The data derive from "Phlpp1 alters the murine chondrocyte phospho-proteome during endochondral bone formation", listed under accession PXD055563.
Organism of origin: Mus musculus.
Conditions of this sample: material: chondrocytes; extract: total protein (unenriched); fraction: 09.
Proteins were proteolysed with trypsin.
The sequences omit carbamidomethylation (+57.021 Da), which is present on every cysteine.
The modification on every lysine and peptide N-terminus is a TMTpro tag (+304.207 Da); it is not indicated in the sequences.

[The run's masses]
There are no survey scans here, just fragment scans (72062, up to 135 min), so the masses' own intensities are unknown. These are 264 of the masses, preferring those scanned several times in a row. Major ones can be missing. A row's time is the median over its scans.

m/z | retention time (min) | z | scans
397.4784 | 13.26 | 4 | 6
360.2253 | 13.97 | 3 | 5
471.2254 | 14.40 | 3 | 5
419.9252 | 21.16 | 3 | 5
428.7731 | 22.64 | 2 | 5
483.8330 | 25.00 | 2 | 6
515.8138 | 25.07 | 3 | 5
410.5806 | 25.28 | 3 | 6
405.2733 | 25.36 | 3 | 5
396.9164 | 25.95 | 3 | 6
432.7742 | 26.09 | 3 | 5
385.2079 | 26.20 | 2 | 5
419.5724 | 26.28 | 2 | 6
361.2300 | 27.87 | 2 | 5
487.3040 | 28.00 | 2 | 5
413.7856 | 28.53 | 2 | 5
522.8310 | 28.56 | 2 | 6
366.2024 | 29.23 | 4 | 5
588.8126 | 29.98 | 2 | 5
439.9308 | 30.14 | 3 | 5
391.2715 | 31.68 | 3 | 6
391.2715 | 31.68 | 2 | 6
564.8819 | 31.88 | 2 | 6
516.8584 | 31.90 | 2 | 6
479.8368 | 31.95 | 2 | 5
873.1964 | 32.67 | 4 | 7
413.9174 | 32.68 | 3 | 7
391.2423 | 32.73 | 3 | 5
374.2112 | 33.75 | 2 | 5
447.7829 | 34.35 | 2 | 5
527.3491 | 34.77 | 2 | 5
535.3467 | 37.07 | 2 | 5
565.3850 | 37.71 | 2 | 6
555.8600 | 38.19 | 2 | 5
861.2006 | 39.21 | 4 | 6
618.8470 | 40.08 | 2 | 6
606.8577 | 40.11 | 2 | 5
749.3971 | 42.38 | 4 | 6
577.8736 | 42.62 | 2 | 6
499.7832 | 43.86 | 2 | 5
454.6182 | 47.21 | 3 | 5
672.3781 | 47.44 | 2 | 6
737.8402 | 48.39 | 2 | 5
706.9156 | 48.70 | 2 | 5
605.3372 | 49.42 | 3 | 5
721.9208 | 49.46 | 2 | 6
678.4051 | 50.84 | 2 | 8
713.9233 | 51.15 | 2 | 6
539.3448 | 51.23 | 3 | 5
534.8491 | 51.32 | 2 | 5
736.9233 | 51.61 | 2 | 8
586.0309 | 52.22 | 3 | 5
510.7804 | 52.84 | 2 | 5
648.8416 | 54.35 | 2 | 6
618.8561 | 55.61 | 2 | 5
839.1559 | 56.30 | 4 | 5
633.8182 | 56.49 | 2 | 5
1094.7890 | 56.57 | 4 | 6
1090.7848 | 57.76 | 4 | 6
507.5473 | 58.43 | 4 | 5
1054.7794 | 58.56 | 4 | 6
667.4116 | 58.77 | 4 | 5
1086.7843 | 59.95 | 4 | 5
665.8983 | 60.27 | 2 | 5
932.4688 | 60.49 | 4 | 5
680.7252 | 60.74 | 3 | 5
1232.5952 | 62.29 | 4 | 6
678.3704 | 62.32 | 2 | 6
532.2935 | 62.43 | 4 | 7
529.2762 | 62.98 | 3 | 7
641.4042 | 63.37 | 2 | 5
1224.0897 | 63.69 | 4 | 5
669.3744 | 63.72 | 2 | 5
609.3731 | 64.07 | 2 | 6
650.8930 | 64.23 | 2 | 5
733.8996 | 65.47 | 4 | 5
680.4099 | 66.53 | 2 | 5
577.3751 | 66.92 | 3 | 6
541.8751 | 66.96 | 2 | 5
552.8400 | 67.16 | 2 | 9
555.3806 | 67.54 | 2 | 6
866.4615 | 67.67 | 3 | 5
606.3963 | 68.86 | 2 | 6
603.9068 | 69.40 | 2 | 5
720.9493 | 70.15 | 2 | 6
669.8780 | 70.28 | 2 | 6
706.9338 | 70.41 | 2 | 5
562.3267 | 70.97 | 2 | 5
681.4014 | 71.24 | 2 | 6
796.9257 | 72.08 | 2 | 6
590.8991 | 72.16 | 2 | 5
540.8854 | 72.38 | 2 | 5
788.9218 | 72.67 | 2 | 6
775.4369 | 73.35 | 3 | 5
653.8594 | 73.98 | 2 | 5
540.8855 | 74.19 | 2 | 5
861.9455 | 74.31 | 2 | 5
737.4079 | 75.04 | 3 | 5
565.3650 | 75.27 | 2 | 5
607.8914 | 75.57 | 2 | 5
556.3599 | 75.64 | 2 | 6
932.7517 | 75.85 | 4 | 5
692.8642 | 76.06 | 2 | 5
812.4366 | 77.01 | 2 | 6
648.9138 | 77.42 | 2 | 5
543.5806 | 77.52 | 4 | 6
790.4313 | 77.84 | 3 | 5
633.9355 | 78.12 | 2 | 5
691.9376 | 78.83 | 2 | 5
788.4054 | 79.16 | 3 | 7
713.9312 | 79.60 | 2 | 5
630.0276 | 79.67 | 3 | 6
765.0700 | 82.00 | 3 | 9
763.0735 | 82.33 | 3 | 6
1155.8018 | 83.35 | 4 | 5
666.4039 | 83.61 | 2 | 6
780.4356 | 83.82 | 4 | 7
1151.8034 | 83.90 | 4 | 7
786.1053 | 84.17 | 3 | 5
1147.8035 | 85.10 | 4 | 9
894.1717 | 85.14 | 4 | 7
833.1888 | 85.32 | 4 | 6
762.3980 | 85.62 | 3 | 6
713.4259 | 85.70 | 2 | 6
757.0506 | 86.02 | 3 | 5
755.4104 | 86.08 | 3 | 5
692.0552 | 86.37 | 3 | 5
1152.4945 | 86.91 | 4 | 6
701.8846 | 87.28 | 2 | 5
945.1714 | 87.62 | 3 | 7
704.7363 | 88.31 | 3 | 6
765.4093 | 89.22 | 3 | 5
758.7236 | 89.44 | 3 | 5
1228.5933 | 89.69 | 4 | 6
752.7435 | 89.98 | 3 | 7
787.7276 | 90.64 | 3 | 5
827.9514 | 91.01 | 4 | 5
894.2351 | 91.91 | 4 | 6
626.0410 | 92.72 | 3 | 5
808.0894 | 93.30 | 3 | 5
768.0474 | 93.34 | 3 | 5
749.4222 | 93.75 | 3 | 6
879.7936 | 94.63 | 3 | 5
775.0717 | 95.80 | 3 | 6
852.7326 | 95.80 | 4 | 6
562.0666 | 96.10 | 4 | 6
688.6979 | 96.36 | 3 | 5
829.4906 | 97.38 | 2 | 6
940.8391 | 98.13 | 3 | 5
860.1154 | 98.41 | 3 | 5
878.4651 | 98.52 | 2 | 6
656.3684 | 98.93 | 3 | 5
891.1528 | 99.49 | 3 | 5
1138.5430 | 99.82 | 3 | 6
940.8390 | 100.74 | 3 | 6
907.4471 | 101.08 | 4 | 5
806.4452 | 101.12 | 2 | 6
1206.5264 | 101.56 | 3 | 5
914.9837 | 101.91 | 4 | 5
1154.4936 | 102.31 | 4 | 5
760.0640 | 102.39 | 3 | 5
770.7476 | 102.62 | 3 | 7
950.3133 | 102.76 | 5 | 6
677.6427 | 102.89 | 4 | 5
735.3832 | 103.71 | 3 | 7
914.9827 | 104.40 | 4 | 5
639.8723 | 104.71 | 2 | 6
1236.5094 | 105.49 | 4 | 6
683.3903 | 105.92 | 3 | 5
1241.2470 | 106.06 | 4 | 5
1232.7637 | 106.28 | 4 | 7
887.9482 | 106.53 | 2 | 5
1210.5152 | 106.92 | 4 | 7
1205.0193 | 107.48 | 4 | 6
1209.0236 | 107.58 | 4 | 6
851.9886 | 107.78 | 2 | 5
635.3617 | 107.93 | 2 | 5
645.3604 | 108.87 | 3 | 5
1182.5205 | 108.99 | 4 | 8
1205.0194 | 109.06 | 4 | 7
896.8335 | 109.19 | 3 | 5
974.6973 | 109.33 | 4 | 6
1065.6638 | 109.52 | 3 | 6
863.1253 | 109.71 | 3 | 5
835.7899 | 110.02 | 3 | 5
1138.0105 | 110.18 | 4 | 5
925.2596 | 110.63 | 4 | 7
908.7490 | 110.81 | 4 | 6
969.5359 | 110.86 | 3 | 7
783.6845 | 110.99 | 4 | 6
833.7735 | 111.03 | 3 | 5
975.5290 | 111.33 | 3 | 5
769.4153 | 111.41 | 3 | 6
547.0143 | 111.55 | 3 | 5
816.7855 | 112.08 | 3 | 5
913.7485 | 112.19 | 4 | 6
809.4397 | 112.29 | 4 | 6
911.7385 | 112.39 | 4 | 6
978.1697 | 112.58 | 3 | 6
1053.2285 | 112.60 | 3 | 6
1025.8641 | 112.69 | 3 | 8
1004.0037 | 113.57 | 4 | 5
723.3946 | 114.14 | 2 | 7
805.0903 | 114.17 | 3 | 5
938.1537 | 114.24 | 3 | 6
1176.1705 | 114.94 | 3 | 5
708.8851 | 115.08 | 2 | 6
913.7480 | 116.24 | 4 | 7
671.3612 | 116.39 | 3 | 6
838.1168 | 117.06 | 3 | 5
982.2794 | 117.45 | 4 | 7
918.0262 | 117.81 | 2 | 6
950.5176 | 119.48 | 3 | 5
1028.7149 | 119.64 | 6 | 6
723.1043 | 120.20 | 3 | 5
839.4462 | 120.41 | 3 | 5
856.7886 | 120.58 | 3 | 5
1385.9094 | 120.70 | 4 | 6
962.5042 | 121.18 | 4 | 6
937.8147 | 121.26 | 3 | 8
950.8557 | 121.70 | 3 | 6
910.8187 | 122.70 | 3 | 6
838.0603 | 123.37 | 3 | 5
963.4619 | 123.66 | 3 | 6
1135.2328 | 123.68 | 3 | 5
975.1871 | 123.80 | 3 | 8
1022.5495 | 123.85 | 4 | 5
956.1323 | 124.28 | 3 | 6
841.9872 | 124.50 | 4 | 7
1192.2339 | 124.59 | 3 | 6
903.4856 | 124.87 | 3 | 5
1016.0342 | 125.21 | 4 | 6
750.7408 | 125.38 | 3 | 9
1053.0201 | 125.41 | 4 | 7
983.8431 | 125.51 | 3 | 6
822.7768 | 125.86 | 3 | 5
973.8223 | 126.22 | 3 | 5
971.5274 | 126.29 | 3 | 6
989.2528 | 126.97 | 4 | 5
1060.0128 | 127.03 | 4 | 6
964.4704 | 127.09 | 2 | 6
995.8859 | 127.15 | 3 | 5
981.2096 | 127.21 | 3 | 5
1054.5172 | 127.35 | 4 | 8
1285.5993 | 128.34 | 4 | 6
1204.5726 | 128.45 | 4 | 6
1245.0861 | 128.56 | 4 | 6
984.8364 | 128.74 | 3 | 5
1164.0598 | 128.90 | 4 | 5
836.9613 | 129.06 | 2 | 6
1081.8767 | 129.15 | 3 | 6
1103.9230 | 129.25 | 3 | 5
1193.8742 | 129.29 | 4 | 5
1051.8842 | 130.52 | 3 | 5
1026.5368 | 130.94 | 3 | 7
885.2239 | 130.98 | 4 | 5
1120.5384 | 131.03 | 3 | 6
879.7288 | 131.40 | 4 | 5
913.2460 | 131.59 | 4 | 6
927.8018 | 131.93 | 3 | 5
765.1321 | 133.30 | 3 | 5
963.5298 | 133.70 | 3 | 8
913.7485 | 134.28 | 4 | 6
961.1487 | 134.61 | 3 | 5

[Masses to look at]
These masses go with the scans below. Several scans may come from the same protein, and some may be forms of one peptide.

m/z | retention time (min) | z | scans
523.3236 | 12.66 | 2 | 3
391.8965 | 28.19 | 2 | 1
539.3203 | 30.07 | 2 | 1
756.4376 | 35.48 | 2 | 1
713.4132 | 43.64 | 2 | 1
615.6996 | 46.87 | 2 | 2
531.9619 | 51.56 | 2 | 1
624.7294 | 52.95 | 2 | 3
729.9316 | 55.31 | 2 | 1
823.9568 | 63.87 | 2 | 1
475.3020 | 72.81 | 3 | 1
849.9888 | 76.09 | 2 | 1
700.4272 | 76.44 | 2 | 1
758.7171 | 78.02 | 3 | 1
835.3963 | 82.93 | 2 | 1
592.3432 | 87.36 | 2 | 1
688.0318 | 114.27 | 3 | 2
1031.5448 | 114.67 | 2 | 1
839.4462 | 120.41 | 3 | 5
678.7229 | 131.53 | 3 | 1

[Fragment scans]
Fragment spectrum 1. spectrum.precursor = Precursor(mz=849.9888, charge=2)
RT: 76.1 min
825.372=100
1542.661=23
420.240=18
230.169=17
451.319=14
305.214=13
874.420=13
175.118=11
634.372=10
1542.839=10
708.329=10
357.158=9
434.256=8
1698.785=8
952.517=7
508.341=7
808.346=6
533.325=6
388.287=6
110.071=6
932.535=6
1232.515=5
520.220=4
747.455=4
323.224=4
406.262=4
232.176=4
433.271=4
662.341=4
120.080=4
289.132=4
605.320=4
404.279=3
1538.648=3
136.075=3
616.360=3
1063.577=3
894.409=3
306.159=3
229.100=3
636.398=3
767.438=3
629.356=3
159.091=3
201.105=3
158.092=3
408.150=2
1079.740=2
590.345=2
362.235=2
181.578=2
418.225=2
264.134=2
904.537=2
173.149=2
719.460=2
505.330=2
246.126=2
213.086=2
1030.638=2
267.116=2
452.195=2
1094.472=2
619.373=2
Identified fragments: {"451.319": "y1", "508.341": "y2", "636.398": "y3", "767.438": "y4", "952.517": "y6", "420.240": "b1", "533.325": "b2", "634.372": "b3", "747.455": "b4", "932.535": "b6", "1063.577": "b7", "619.373": "y3-NH3", "616.360": "b3-H2O", "505.330": "a2", "719.460": "a4", "904.537": "a6", "305.214": "whole tag"}
Proposed peptide: DLTIGQMQGK (0.99)
Protein: Protein phosphatase methylesterase 1 (Ppme1, Q8BVQ5)

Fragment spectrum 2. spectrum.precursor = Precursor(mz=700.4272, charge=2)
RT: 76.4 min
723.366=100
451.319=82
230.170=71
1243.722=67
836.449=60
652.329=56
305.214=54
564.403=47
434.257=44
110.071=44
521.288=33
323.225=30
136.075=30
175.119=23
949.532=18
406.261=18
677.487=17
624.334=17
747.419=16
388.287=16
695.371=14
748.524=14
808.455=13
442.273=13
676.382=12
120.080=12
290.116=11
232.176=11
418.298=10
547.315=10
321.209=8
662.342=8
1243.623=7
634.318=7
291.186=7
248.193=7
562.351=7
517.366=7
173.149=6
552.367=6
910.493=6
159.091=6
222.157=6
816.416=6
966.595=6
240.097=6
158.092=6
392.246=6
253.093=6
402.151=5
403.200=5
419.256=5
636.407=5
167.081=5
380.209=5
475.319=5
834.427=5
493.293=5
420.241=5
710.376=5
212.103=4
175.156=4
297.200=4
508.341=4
Identified fragments: {"451.319": "y1", "564.403": "y2", "677.487": "y3", "748.524": "y4", "966.595": "y6", "434.257": "b1", "521.288": "b2", "652.329": "b3", "723.366": "b4", "836.449": "b5", "949.532": "b6", "634.318": "b3-H2O", "406.261": "a1", "493.293": "a2", "624.334": "a3", "695.371": "a4", "808.455": "a5", "290.116": "int SMA", "403.200": "int SMAI", "305.214": "whole tag"}
Proposed peptide: ESMAIIK (0.99)
Protein: Ras-related GTP-binding protein C (Rragc, Q99K70)

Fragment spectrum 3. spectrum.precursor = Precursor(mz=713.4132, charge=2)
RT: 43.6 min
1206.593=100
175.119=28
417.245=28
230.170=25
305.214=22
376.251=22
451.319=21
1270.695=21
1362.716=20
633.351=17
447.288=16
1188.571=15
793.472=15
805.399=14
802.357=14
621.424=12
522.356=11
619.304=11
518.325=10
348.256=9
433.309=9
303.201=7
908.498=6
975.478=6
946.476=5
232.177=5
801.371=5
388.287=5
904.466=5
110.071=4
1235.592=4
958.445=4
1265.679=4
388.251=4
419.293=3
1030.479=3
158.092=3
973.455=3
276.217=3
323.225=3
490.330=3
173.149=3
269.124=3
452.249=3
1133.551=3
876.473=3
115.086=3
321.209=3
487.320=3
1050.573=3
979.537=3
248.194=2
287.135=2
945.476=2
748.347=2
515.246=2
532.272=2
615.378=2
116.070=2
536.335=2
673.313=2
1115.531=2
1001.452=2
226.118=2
Identified fragments: {"451.319": "y1", "522.356": "y2", "621.424": "y3", "793.472": "y5", "908.498": "y6", "979.537": "y7", "1050.573": "y8", "376.251": "b1", "447.288": "b2", "518.325": "b3", "633.351": "b4", "805.399": "b6", "904.466": "b7", "433.309": "y1-H2O", "348.256": "a1", "419.293": "a2", "490.330": "a3", "876.473": "a7", "305.214": "whole tag"}
Proposed peptide: AAAN(+0.98)GDVAK (0.99)
Protein: E3 ubiquitin-protein ligase MIB1 (Mib1, Q80SY4)

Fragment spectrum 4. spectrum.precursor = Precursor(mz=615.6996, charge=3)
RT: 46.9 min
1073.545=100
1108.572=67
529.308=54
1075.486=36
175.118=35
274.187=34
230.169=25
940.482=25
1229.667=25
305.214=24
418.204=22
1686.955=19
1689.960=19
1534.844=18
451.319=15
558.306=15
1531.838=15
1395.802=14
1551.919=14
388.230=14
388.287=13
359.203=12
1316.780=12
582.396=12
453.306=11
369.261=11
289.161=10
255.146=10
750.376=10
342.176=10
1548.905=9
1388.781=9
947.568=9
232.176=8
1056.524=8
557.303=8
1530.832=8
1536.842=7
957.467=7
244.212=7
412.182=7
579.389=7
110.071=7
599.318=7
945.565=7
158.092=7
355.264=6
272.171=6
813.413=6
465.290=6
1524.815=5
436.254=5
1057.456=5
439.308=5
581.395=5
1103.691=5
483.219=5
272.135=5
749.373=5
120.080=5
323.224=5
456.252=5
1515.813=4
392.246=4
Identified fragments: {"175.118": "y1", "359.203": "y3", "529.308": "y5", "940.482": "y10", "1108.572": "y12", "369.261": "b1++", "453.306": "b3++", "1316.780": "b8", "158.092": "y1-NH3", "342.176": "y3-NH3", "412.182": "int PGAAD", "483.219": "int PGAADA", "305.214": "whole tag"}
Proposed peptide: KPAPGAADAVPSR (0.90)
Protein: RNA polymerase II elongation factor ELL (Ell, O08856)

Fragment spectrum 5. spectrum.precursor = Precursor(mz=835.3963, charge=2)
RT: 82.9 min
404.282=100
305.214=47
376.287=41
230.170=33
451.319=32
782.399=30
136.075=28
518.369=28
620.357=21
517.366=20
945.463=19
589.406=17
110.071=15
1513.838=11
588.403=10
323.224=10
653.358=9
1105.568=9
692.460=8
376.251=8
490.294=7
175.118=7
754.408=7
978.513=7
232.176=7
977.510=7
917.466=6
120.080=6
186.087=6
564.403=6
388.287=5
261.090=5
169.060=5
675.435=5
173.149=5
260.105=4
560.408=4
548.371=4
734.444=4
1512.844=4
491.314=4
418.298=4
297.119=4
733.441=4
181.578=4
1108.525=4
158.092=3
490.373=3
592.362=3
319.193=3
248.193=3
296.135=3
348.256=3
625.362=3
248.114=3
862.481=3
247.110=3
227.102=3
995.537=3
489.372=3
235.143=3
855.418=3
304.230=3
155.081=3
Identified fragments: {"376.251": "b1", "490.294": "b2", "653.358": "b3", "782.399": "b4", "945.463": "b5", "1108.525": "b6", "260.105": "y2-H2O", "261.090": "y2-NH3", "348.256": "a1", "625.362": "a3", "754.408": "a4", "917.466": "a5", "136.075": "Imm-Y", "305.214": "whole tag"}
Proposed peptide: ANYEYYVQGQM (0.98)
Protein: Nuclear pore complex protein Nup133 (Nup133, Q8R0G9)
Likely also present: VSEIEDQLK/2 at m/z 834.99, with y1 451.319, b2 491.314, y2 564.403, b3 620.357, y3 692.460, b4 733.441, b5 862.481, b6 977.510, b7 1105.568

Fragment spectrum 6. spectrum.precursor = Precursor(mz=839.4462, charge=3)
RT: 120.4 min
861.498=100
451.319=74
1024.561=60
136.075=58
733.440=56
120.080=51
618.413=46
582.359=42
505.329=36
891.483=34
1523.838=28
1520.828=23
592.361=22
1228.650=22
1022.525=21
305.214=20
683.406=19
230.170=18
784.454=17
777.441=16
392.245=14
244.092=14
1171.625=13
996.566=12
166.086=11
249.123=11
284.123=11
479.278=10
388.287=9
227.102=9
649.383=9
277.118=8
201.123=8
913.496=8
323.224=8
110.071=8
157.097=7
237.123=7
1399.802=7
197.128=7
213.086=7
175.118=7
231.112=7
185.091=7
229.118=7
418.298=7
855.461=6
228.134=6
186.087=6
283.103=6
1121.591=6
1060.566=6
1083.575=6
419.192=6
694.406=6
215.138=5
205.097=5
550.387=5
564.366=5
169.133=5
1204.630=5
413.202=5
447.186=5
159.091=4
Identified fragments: {"451.319": "y1", "582.359": "y2", "683.406": "y3", "784.454": "y4", "913.496": "y5", "1060.566": "y6", "392.245": "b1", "505.329": "b2", "618.413": "b3", "733.440": "b4", "861.498": "b5", "1024.561": "b6", "1171.625": "b7", "1228.650": "b8", "996.566": "a6", "157.097": "int GV", "201.123": "int ID-CO", "205.097": "int FG", "229.118": "int ID", "244.092": "int DQ", "249.123": "int EF-CO", "277.118": "int EF", "120.080": "Imm-F", "136.075": "Imm-Y", "305.214": "whole tag"}
Proposed peptide: SLIDQYFGVEFETTMK (0.99)
Protein: Ubiquitin carboxyl-terminal hydrolase 14 (Usp14, Q9JMA1)

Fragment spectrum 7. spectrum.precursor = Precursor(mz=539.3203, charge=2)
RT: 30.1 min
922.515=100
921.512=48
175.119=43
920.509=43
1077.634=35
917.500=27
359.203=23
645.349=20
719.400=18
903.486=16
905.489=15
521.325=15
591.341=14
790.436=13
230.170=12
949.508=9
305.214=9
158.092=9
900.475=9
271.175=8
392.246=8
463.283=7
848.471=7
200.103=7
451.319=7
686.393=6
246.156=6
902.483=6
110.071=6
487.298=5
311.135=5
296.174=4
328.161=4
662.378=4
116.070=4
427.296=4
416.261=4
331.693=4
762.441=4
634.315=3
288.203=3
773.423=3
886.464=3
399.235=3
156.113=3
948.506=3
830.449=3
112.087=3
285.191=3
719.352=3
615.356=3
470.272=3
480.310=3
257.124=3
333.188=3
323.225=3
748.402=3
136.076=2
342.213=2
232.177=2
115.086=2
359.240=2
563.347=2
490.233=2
Identified fragments: {"175.119": "y1", "288.203": "y2", "359.240": "y3", "416.261": "y4", "487.298": "y5", "615.356": "y6", "686.393": "y7", "392.246": "b1", "463.283": "b2", "591.341": "b3", "662.378": "b4", "719.400": "b5", "790.436": "b6", "158.092": "y1-NH3", "271.175": "y2-NH3", "342.213": "y3-NH3", "399.235": "y4-NH3", "470.272": "y5-NH3", "645.349": "b4-NH3", "563.347": "a3", "762.441": "a6", "1077.634": "parent", "200.103": "int AGA", "257.124": "int QAG", "328.161": "int AQAG", "112.087": "Imm-R-NH3", "305.214": "whole tag"}
Proposed peptide: SAQAGAIR (0.99)
Protein: Small ribosomal subunit protein uS9m (Mrps9, Q9D7N3)

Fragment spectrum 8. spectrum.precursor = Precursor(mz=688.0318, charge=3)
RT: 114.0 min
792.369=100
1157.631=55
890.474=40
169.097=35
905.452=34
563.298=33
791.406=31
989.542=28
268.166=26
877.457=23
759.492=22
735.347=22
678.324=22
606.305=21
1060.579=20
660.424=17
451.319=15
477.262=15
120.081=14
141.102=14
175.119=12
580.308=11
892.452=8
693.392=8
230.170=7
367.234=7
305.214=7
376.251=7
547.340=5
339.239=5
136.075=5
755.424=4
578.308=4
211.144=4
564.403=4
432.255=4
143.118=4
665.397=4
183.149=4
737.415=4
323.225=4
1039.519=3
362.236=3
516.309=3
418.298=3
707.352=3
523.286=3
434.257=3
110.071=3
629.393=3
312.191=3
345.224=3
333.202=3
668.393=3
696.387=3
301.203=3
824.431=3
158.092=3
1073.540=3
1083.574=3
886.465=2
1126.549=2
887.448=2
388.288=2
Identified fragments: {"175.119": "y1", "345.224": "y3", "432.255": "y4", "563.298": "y5", "678.324": "y6", "791.406": "y7", "890.474": "y8", "989.542": "y9", "1060.579": "y10", "1157.631": "y11", "362.236": "b1", "477.262": "b2", "606.305": "b3", "735.347": "b4", "792.369": "b5", "905.452": "b6", "1073.540": "b8", "158.092": "y1-NH3", "887.448": "b6-H2O", "578.308": "a3", "707.352": "a4", "877.457": "a6", "141.102": "int PA-CO", "169.097": "int PA", "183.149": "int IP-CO", "211.144": "int IP", "268.166": "int GIP", "367.234": "int PAVV", "305.214": "whole tag"}
Proposed peptide: GDEEGIPAVVIDMSGLR (0.99)
Protein: Plastin-2 (Lcp1, Q61233)

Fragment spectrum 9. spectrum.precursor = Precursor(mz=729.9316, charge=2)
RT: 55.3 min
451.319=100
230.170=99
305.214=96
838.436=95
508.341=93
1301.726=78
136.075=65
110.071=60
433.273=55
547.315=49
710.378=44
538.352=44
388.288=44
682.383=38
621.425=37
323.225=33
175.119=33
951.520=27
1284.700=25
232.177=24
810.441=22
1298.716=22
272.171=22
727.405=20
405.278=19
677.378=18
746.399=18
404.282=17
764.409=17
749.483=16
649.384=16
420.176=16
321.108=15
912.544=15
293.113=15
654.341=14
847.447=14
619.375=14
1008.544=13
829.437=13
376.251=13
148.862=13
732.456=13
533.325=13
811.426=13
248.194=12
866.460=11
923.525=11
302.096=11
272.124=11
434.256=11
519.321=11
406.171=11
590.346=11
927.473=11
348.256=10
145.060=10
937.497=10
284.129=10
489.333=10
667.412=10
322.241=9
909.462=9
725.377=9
Identified fragments: {"451.319": "y1", "508.341": "y2", "621.425": "y3", "749.483": "y4", "912.544": "y5", "433.273": "b1", "547.315": "b2", "710.378": "b3", "838.436": "b4", "951.520": "b5", "1008.544": "b6", "732.456": "y4-NH3", "405.278": "a1", "519.321": "a2", "682.383": "a3", "810.441": "a4", "923.525": "a5", "406.171": "int NYQ", "136.075": "Imm-Y", "305.214": "whole tag"}
Proposed peptide: QNYQIGK (0.99)
Protein: Unconventional myosin-IXb (Myo9b, Q9QY06)

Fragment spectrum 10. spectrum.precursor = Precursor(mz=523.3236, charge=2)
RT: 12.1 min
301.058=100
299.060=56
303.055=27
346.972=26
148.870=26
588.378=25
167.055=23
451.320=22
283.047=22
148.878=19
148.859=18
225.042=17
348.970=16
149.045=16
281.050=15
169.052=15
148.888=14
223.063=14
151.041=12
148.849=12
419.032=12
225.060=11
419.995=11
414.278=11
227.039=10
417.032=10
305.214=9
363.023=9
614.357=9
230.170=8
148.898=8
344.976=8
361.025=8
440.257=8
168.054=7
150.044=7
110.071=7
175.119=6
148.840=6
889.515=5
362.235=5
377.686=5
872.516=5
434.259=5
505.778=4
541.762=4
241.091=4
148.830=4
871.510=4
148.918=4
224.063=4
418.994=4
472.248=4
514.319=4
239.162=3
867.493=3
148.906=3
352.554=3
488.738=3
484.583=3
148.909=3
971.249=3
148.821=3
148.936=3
Identified fragments: none
Proposed peptide: no confident match

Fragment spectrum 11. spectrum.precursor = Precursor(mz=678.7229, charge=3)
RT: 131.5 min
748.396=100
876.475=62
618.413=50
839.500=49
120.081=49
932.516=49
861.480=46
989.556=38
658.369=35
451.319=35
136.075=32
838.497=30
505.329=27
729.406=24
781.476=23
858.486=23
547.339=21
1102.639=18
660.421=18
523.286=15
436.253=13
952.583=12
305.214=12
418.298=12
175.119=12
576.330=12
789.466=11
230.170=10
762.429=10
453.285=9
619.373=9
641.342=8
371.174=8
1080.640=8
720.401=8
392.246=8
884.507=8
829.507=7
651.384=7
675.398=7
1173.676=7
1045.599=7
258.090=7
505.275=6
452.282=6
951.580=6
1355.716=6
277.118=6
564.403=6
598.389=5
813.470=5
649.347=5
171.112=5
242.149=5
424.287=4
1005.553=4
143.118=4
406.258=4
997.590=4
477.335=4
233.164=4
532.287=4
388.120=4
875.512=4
Identified fragments: {"175.119": "y1", "658.369": "y5", "729.406": "y6", "876.475": "y7", "989.556": "y8", "1102.639": "y9", "1173.676": "y10", "436.253": "b1", "523.286": "b2", "748.396": "b5", "861.480": "b6", "932.516": "b7", "1045.599": "b8", "641.342": "y5-NH3", "505.275": "b2-H2O", "720.401": "a5", "242.149": "int GAL", "258.090": "int PC", "371.174": "int PCL", "120.081": "Imm-F", "305.214": "whole tag"}
Proposed peptide: MSPGALAIIFAPCLLR (0.99)
Protein: Unconventional myosin-IXb (Myo9b, Q9QY06)

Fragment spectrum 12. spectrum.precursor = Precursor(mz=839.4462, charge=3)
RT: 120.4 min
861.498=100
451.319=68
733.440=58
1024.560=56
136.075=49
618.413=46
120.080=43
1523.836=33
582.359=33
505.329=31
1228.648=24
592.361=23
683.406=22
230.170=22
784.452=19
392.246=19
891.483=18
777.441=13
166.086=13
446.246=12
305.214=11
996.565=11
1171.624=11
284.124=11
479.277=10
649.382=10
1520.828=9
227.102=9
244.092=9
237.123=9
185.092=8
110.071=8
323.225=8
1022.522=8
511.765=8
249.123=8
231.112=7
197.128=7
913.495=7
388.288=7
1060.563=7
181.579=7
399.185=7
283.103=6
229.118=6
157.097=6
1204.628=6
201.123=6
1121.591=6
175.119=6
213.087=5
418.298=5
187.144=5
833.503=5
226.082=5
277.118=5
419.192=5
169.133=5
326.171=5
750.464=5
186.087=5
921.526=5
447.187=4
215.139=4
The same precursor as scan 6 and at about the same time. The peaks in common include scan 6's b7, b8, y1, y2, y3, y4, y5 and y6.
Identified fragments: {"451.319": "y1", "582.359": "y2", "683.406": "y3", "784.452": "y4", "913.495": "y5", "1060.563": "y6", "392.246": "b1", "505.329": "b2", "618.413": "b3", "733.440": "b4", "861.498": "b5", "1024.560": "b6", "1171.624": "b7", "1228.648": "b8", "833.503": "a5", "996.565": "a6", "157.097": "int GV", "201.123": "int ID-CO", "229.118": "int ID", "244.092": "int DQ", "249.123": "int EF-CO", "277.118": "int EF", "120.080": "Imm-F", "136.075": "Imm-Y", "305.214": "whole tag"}
Proposed peptide: SLIDQYFGVEFETTMK (0.99)
Protein: Ubiquitin carboxyl-terminal hydrolase 14 (Usp14, Q9JMA1)

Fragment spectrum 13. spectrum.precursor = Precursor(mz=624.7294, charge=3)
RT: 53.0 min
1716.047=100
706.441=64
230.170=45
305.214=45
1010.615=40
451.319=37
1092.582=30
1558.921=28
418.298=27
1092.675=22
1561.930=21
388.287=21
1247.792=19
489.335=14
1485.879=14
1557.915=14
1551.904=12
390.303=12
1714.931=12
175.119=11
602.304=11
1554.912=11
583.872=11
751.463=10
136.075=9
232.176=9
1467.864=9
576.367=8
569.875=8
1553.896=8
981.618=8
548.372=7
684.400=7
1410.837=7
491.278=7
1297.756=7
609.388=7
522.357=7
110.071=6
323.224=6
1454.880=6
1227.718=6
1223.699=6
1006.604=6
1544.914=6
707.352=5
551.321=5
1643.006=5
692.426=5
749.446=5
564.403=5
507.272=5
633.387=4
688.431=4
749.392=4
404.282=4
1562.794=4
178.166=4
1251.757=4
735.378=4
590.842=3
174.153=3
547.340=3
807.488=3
Identified fragments: {"451.319": "y1", "522.357": "y2", "609.388": "y3", "706.441": "y4", "569.875": "y5++", "692.426": "y8++", "1454.880": "y9", "418.298": "b1", "489.335": "b2", "576.367": "b3", "633.387": "b4", "583.872": "b6++", "688.431": "y4-H2O", "390.303": "a1", "548.372": "a3", "305.214": "whole tag"}
Proposed peptide: LASGTKPSAK (0.99)
Protein: Zinc finger protein 638 (Znf638, Q61464)

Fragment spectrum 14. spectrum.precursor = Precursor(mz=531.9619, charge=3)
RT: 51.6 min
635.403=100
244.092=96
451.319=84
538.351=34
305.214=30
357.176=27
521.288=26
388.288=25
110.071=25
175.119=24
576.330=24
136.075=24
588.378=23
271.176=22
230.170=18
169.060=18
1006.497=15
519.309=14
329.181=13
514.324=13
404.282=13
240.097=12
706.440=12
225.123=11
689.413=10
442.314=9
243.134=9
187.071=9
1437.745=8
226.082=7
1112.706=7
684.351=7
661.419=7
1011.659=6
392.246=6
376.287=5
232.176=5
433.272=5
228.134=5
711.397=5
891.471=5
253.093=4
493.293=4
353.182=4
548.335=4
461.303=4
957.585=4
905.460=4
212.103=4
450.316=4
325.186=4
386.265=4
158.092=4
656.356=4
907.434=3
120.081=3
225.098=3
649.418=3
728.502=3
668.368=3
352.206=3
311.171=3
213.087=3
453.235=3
Identified fragments: {"451.319": "y1", "588.378": "y2", "352.206": "y3++", "905.460": "y5", "453.235": "y5++", "404.282": "b1", "519.309": "b2", "576.330": "b3", "689.413": "b4", "891.471": "b6", "1006.497": "b7", "376.287": "a1", "548.335": "a3", "661.419": "a4", "110.071": "Imm-H", "305.214": "whole tag"}
Proposed peptide: VDGLSDDHK (0.99)
Protein: Ras-related GTP-binding protein C (Rragc, Q99K70) (or a close relative)

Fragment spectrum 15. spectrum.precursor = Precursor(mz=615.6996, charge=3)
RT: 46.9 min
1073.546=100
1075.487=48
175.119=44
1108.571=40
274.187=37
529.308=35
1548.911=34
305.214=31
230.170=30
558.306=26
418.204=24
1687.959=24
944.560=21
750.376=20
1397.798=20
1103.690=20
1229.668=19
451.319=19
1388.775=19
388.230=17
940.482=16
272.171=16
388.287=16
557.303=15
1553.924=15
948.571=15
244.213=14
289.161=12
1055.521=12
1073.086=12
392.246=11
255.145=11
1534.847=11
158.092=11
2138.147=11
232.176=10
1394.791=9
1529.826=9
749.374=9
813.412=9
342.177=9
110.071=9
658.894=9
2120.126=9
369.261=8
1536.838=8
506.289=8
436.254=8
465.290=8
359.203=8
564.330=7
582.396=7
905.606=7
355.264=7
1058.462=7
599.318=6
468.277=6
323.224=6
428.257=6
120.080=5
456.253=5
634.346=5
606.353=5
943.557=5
The same precursor as scan 4 and at about the same time. Shared peaks include that scan's b1++, y1, y3, y5, y10 and y12.
Identified fragments: {"175.119": "y1", "359.203": "y3", "529.308": "y5", "940.482": "y10", "1108.571": "y12", "369.261": "b1++", "905.606": "b3", "658.894": "b8++", "158.092": "y1-NH3", "342.177": "y3-NH3", "305.214": "whole tag"}
Proposed peptide: KPAPGAADAVPSR (0.85)
Protein: RNA polymerase II elongation factor ELL (Ell, O08856)

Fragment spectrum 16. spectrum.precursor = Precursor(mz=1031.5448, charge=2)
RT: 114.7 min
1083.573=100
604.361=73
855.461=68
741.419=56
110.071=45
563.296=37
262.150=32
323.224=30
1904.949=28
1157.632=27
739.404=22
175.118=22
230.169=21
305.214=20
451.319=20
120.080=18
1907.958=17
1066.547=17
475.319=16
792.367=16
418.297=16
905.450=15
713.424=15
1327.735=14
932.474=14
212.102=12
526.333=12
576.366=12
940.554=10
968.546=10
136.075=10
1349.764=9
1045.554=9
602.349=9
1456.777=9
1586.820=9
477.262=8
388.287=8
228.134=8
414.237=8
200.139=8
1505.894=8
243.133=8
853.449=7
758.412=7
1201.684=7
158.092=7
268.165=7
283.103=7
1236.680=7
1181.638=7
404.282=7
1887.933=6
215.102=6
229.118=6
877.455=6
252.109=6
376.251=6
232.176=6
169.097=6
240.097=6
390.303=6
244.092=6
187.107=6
Same neutral mass as scan 8, at another charge. The peaks in common include that scan's b2, b5, b6, y1, y5 and y11.
Identified fragments: {"175.118": "y1", "563.296": "y5", "1157.632": "y11", "1327.735": "y13", "1456.777": "y14", "477.262": "b2", "792.367": "b5", "905.450": "b6", "158.092": "y1-NH3", "877.455": "a6", "305.214": "whole tag"}
Proposed peptide: GDEEGIPAVVIDMSGLR (0.90)
Protein: Plastin-2 (Lcp1, Q61233)

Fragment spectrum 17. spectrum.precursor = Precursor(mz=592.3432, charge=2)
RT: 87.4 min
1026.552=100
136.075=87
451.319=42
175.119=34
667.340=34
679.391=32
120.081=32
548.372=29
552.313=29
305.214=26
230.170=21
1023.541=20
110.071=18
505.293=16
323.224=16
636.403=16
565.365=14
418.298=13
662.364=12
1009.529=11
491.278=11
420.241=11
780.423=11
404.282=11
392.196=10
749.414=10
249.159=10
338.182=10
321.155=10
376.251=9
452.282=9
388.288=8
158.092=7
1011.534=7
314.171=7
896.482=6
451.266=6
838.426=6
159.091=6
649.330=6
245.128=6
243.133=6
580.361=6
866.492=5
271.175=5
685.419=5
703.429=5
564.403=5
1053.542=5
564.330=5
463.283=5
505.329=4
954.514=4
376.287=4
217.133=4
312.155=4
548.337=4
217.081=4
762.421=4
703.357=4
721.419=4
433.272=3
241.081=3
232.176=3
Identified fragments: {"175.119": "y1", "679.391": "y5", "376.251": "b1", "505.293": "b2", "749.414": "b4", "896.482": "b5", "158.092": "y1-NH3", "271.175": "y2-NH3", "564.330": "y4-H2O", "662.364": "y5-NH3", "721.419": "a4", "120.081": "Imm-F", "305.214": "whole tag"}
Proposed peptide: AEPFFIR (0.95)
Protein: Unconventional myosin-IXb (Myo9b, Q9QY06)

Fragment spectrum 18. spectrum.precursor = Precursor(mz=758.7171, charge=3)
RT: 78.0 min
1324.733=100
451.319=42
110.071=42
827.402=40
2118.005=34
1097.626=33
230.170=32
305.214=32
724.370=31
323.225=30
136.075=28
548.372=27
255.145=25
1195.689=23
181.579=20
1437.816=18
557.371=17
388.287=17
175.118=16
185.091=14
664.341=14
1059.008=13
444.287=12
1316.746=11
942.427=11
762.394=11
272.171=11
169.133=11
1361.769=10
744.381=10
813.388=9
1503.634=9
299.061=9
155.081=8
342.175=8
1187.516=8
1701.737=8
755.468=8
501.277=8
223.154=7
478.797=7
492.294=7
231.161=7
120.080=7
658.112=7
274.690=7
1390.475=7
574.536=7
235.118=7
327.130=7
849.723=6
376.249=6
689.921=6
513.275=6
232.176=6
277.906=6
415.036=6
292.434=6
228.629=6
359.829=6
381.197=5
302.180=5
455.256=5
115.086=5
Identified fragments: {"175.118": "y1", "272.171": "y2", "501.277": "y5", "664.341": "y6", "827.402": "y7", "942.427": "y8", "1187.516": "y10", "231.161": "b1++", "478.797": "b6++", "724.370": "b10++", "255.145": "y2-NH3", "342.175": "y3-NH3", "557.371": "b2-NH3", "755.468": "b4-NH3", "136.075": "Imm-Y", "305.214": "whole tag"}
Proposed peptide: RLPTPSMMNDYYAASPR (0.99)
Protein: Zinc finger protein 638 (Znf638, Q61464)

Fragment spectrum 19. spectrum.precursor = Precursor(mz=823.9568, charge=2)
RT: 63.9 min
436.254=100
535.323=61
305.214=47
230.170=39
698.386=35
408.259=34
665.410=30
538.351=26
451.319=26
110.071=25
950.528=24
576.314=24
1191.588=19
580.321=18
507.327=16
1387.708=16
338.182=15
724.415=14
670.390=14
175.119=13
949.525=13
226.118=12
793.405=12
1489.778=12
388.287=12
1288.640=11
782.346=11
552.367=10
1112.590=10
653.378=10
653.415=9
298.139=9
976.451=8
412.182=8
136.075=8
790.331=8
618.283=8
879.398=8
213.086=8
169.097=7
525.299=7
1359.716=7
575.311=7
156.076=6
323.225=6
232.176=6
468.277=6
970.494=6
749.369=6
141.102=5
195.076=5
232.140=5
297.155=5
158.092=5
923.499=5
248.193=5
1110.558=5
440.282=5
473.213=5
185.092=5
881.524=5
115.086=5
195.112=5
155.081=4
Identified fragments: {"451.319": "y1", "538.351": "y2", "653.378": "y3", "724.415": "y4", "949.525": "y6", "1112.590": "y7", "436.254": "b1", "535.323": "b2", "698.386": "b3", "923.499": "b5", "408.259": "a1", "507.327": "a2", "670.390": "a3", "226.118": "int PQ", "297.155": "int PQA", "412.182": "int PQAD", "136.075": "Imm-Y", "305.214": "whole tag"}
Proposed peptide: MVYPQADSK (0.99)
Protein: Nuclear pore complex protein Nup133 (Nup133, Q8R0G9)

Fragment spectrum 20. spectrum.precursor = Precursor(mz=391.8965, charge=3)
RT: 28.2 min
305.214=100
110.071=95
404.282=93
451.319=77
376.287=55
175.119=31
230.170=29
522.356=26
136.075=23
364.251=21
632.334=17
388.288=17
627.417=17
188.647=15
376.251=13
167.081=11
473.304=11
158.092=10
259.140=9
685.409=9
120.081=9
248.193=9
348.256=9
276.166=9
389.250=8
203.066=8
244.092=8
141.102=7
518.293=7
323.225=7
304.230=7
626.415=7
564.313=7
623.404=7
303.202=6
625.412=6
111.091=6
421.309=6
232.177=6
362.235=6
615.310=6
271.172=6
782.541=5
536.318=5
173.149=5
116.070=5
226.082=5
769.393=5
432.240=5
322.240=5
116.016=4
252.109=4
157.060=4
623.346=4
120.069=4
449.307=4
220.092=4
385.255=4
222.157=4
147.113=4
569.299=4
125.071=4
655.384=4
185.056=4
Identified fragments: {"175.119": "y1", "276.166": "y2", "389.250": "y3", "518.293": "y4", "632.334": "y5", "769.393": "y6", "404.282": "b1", "271.172": "b2++", "655.384": "b3", "158.092": "y1-NH3", "259.140": "y2-NH3", "615.310": "y5-NH3", "376.287": "a1", "110.071": "Imm-H", "305.214": "whole tag"}
Proposed peptide: VHNEITR selected as M+1 (0.90)

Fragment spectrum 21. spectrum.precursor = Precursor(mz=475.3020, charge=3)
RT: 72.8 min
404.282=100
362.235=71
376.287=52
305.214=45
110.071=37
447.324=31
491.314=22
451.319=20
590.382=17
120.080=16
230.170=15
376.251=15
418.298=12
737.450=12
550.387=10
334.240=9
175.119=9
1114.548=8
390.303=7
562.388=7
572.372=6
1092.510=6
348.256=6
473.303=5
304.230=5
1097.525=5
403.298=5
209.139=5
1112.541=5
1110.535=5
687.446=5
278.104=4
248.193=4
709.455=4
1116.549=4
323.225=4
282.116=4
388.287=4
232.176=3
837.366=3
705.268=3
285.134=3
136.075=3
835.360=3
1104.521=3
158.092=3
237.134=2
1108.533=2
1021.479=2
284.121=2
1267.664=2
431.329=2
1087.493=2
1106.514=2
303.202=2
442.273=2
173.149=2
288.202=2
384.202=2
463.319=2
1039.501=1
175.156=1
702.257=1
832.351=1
Identified fragments: {"451.319": "y1", "550.387": "y2", "687.446": "y3", "404.282": "b1", "491.314": "b2", "590.382": "b3", "737.450": "b4", "473.303": "b2-H2O", "572.372": "b3-H2O", "376.287": "a1", "463.319": "a2", "562.388": "a3", "709.455": "a4", "209.139": "int HV-CO", "237.134": "int HV", "285.134": "int FH", "384.202": "int VFH", "110.071": "Imm-H", "120.080": "Imm-F", "305.214": "whole tag"}
Proposed peptide: VSVFHVK (0.99)
Protein: RNA polymerase II elongation factor ELL (Ell, O08856)

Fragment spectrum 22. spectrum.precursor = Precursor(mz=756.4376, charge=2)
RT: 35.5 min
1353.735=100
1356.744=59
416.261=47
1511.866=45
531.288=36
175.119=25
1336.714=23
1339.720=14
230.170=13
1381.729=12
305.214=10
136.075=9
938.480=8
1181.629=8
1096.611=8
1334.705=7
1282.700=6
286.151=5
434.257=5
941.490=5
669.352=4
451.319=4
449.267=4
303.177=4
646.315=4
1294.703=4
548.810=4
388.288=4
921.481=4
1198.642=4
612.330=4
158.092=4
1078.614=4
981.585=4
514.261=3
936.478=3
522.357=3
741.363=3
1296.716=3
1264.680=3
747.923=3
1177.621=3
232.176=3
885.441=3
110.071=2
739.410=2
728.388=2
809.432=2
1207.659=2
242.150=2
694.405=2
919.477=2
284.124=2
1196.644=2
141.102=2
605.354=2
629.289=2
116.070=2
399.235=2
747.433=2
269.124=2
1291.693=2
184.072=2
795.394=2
Identified fragments: {"175.119": "y1", "303.177": "y2", "416.261": "y3", "531.288": "y4", "646.315": "y5", "1078.614": "y6", "434.257": "b1", "981.585": "b3", "1096.611": "b4", "548.810": "b4++", "605.354": "b5++", "158.092": "y1-NH3", "286.151": "y2-NH3", "399.235": "y3-NH3", "514.261": "y4-NH3", "629.289": "y5-NH3", "747.433": "parent-H2O++", "747.923": "parent-NH3++", "1511.866": "parent", "305.214": "whole tag"}
Proposed peptide: EKDDIQR (0.99)
Protein: Plastin-2 (Lcp1, Q61233)

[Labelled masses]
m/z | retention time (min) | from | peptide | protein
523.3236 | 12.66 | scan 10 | unknown | -
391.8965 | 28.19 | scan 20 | VHNEITR selected as M+1 | -
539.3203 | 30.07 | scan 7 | SAQAGAIR | Mrps9
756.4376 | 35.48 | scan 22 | EKDDIQR | Lcp1
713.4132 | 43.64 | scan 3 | AAAN(+0.98)GDVAK | Mib1
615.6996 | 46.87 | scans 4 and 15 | KPAPGAADAVPSR | Ell
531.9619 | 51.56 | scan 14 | VDGLSDDHK | Rragc (or a close relative)
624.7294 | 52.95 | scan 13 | LASGTKPSAK | Znf638
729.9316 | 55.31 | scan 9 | QNYQIGK | Myo9b
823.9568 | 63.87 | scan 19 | MVYPQADSK | Nup133
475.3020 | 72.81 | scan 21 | VSVFHVK | Ell
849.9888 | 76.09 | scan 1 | DLTIGQMQGK | Ppme1
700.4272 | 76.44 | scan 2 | ESMAIIK | Rragc
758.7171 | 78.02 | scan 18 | RLPTPSMMNDYYAASPR | Znf638
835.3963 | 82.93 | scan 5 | ANYEYYVQGQM | Nup133
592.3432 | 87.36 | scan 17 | AEPFFIR | Myo9b
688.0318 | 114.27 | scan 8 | GDEEGIPAVVIDMSGLR | Lcp1
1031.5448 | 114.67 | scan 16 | GDEEGIPAVVIDMSGLR | Lcp1
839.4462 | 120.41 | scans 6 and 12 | SLIDQYFGVEFETTMK | Usp14
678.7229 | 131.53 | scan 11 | MSPGALAIIFAPCLLR | Myo9b

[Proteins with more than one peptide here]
- Scans 2 and 14: 2 peptides of Ras-related GTP-binding protein C (Rragc, Q99K70). These scans cover residues 179-187 and 312-318 of its 398 residues. 1 of the peptides could also come from a close relative.
- Scans 4, 15 and 21: 2 peptides of RNA polymerase II elongation factor ELL (Ell, O08856). These scans cover residues 23-29 and 164-176 of its 602 residues.
- Scans 5 and 19: 2 peptides of Nuclear pore complex protein Nup133 (Nup133, Q8R0G9). These scans cover residues 787-795 and 1145-1155 of its 1155 residues.
- Scans 8, 16 and 22: 2 peptides of Plastin-2 (Lcp1, Q61233). These scans cover residues 310-333 of its 627 residues.
- Scans 9, 11 and 17: 3 peptides of Unconventional myosin-IXb (Myo9b, Q9QY06). These scans cover residues 845-851, 929-935 and 1799-1814 of its 2114 residues.
- Scans 13 and 18: 2 peptides of Zinc finger protein 638 (Znf638, Q61464). These scans cover residues 404-420 and 613-622 of its 1960 residues.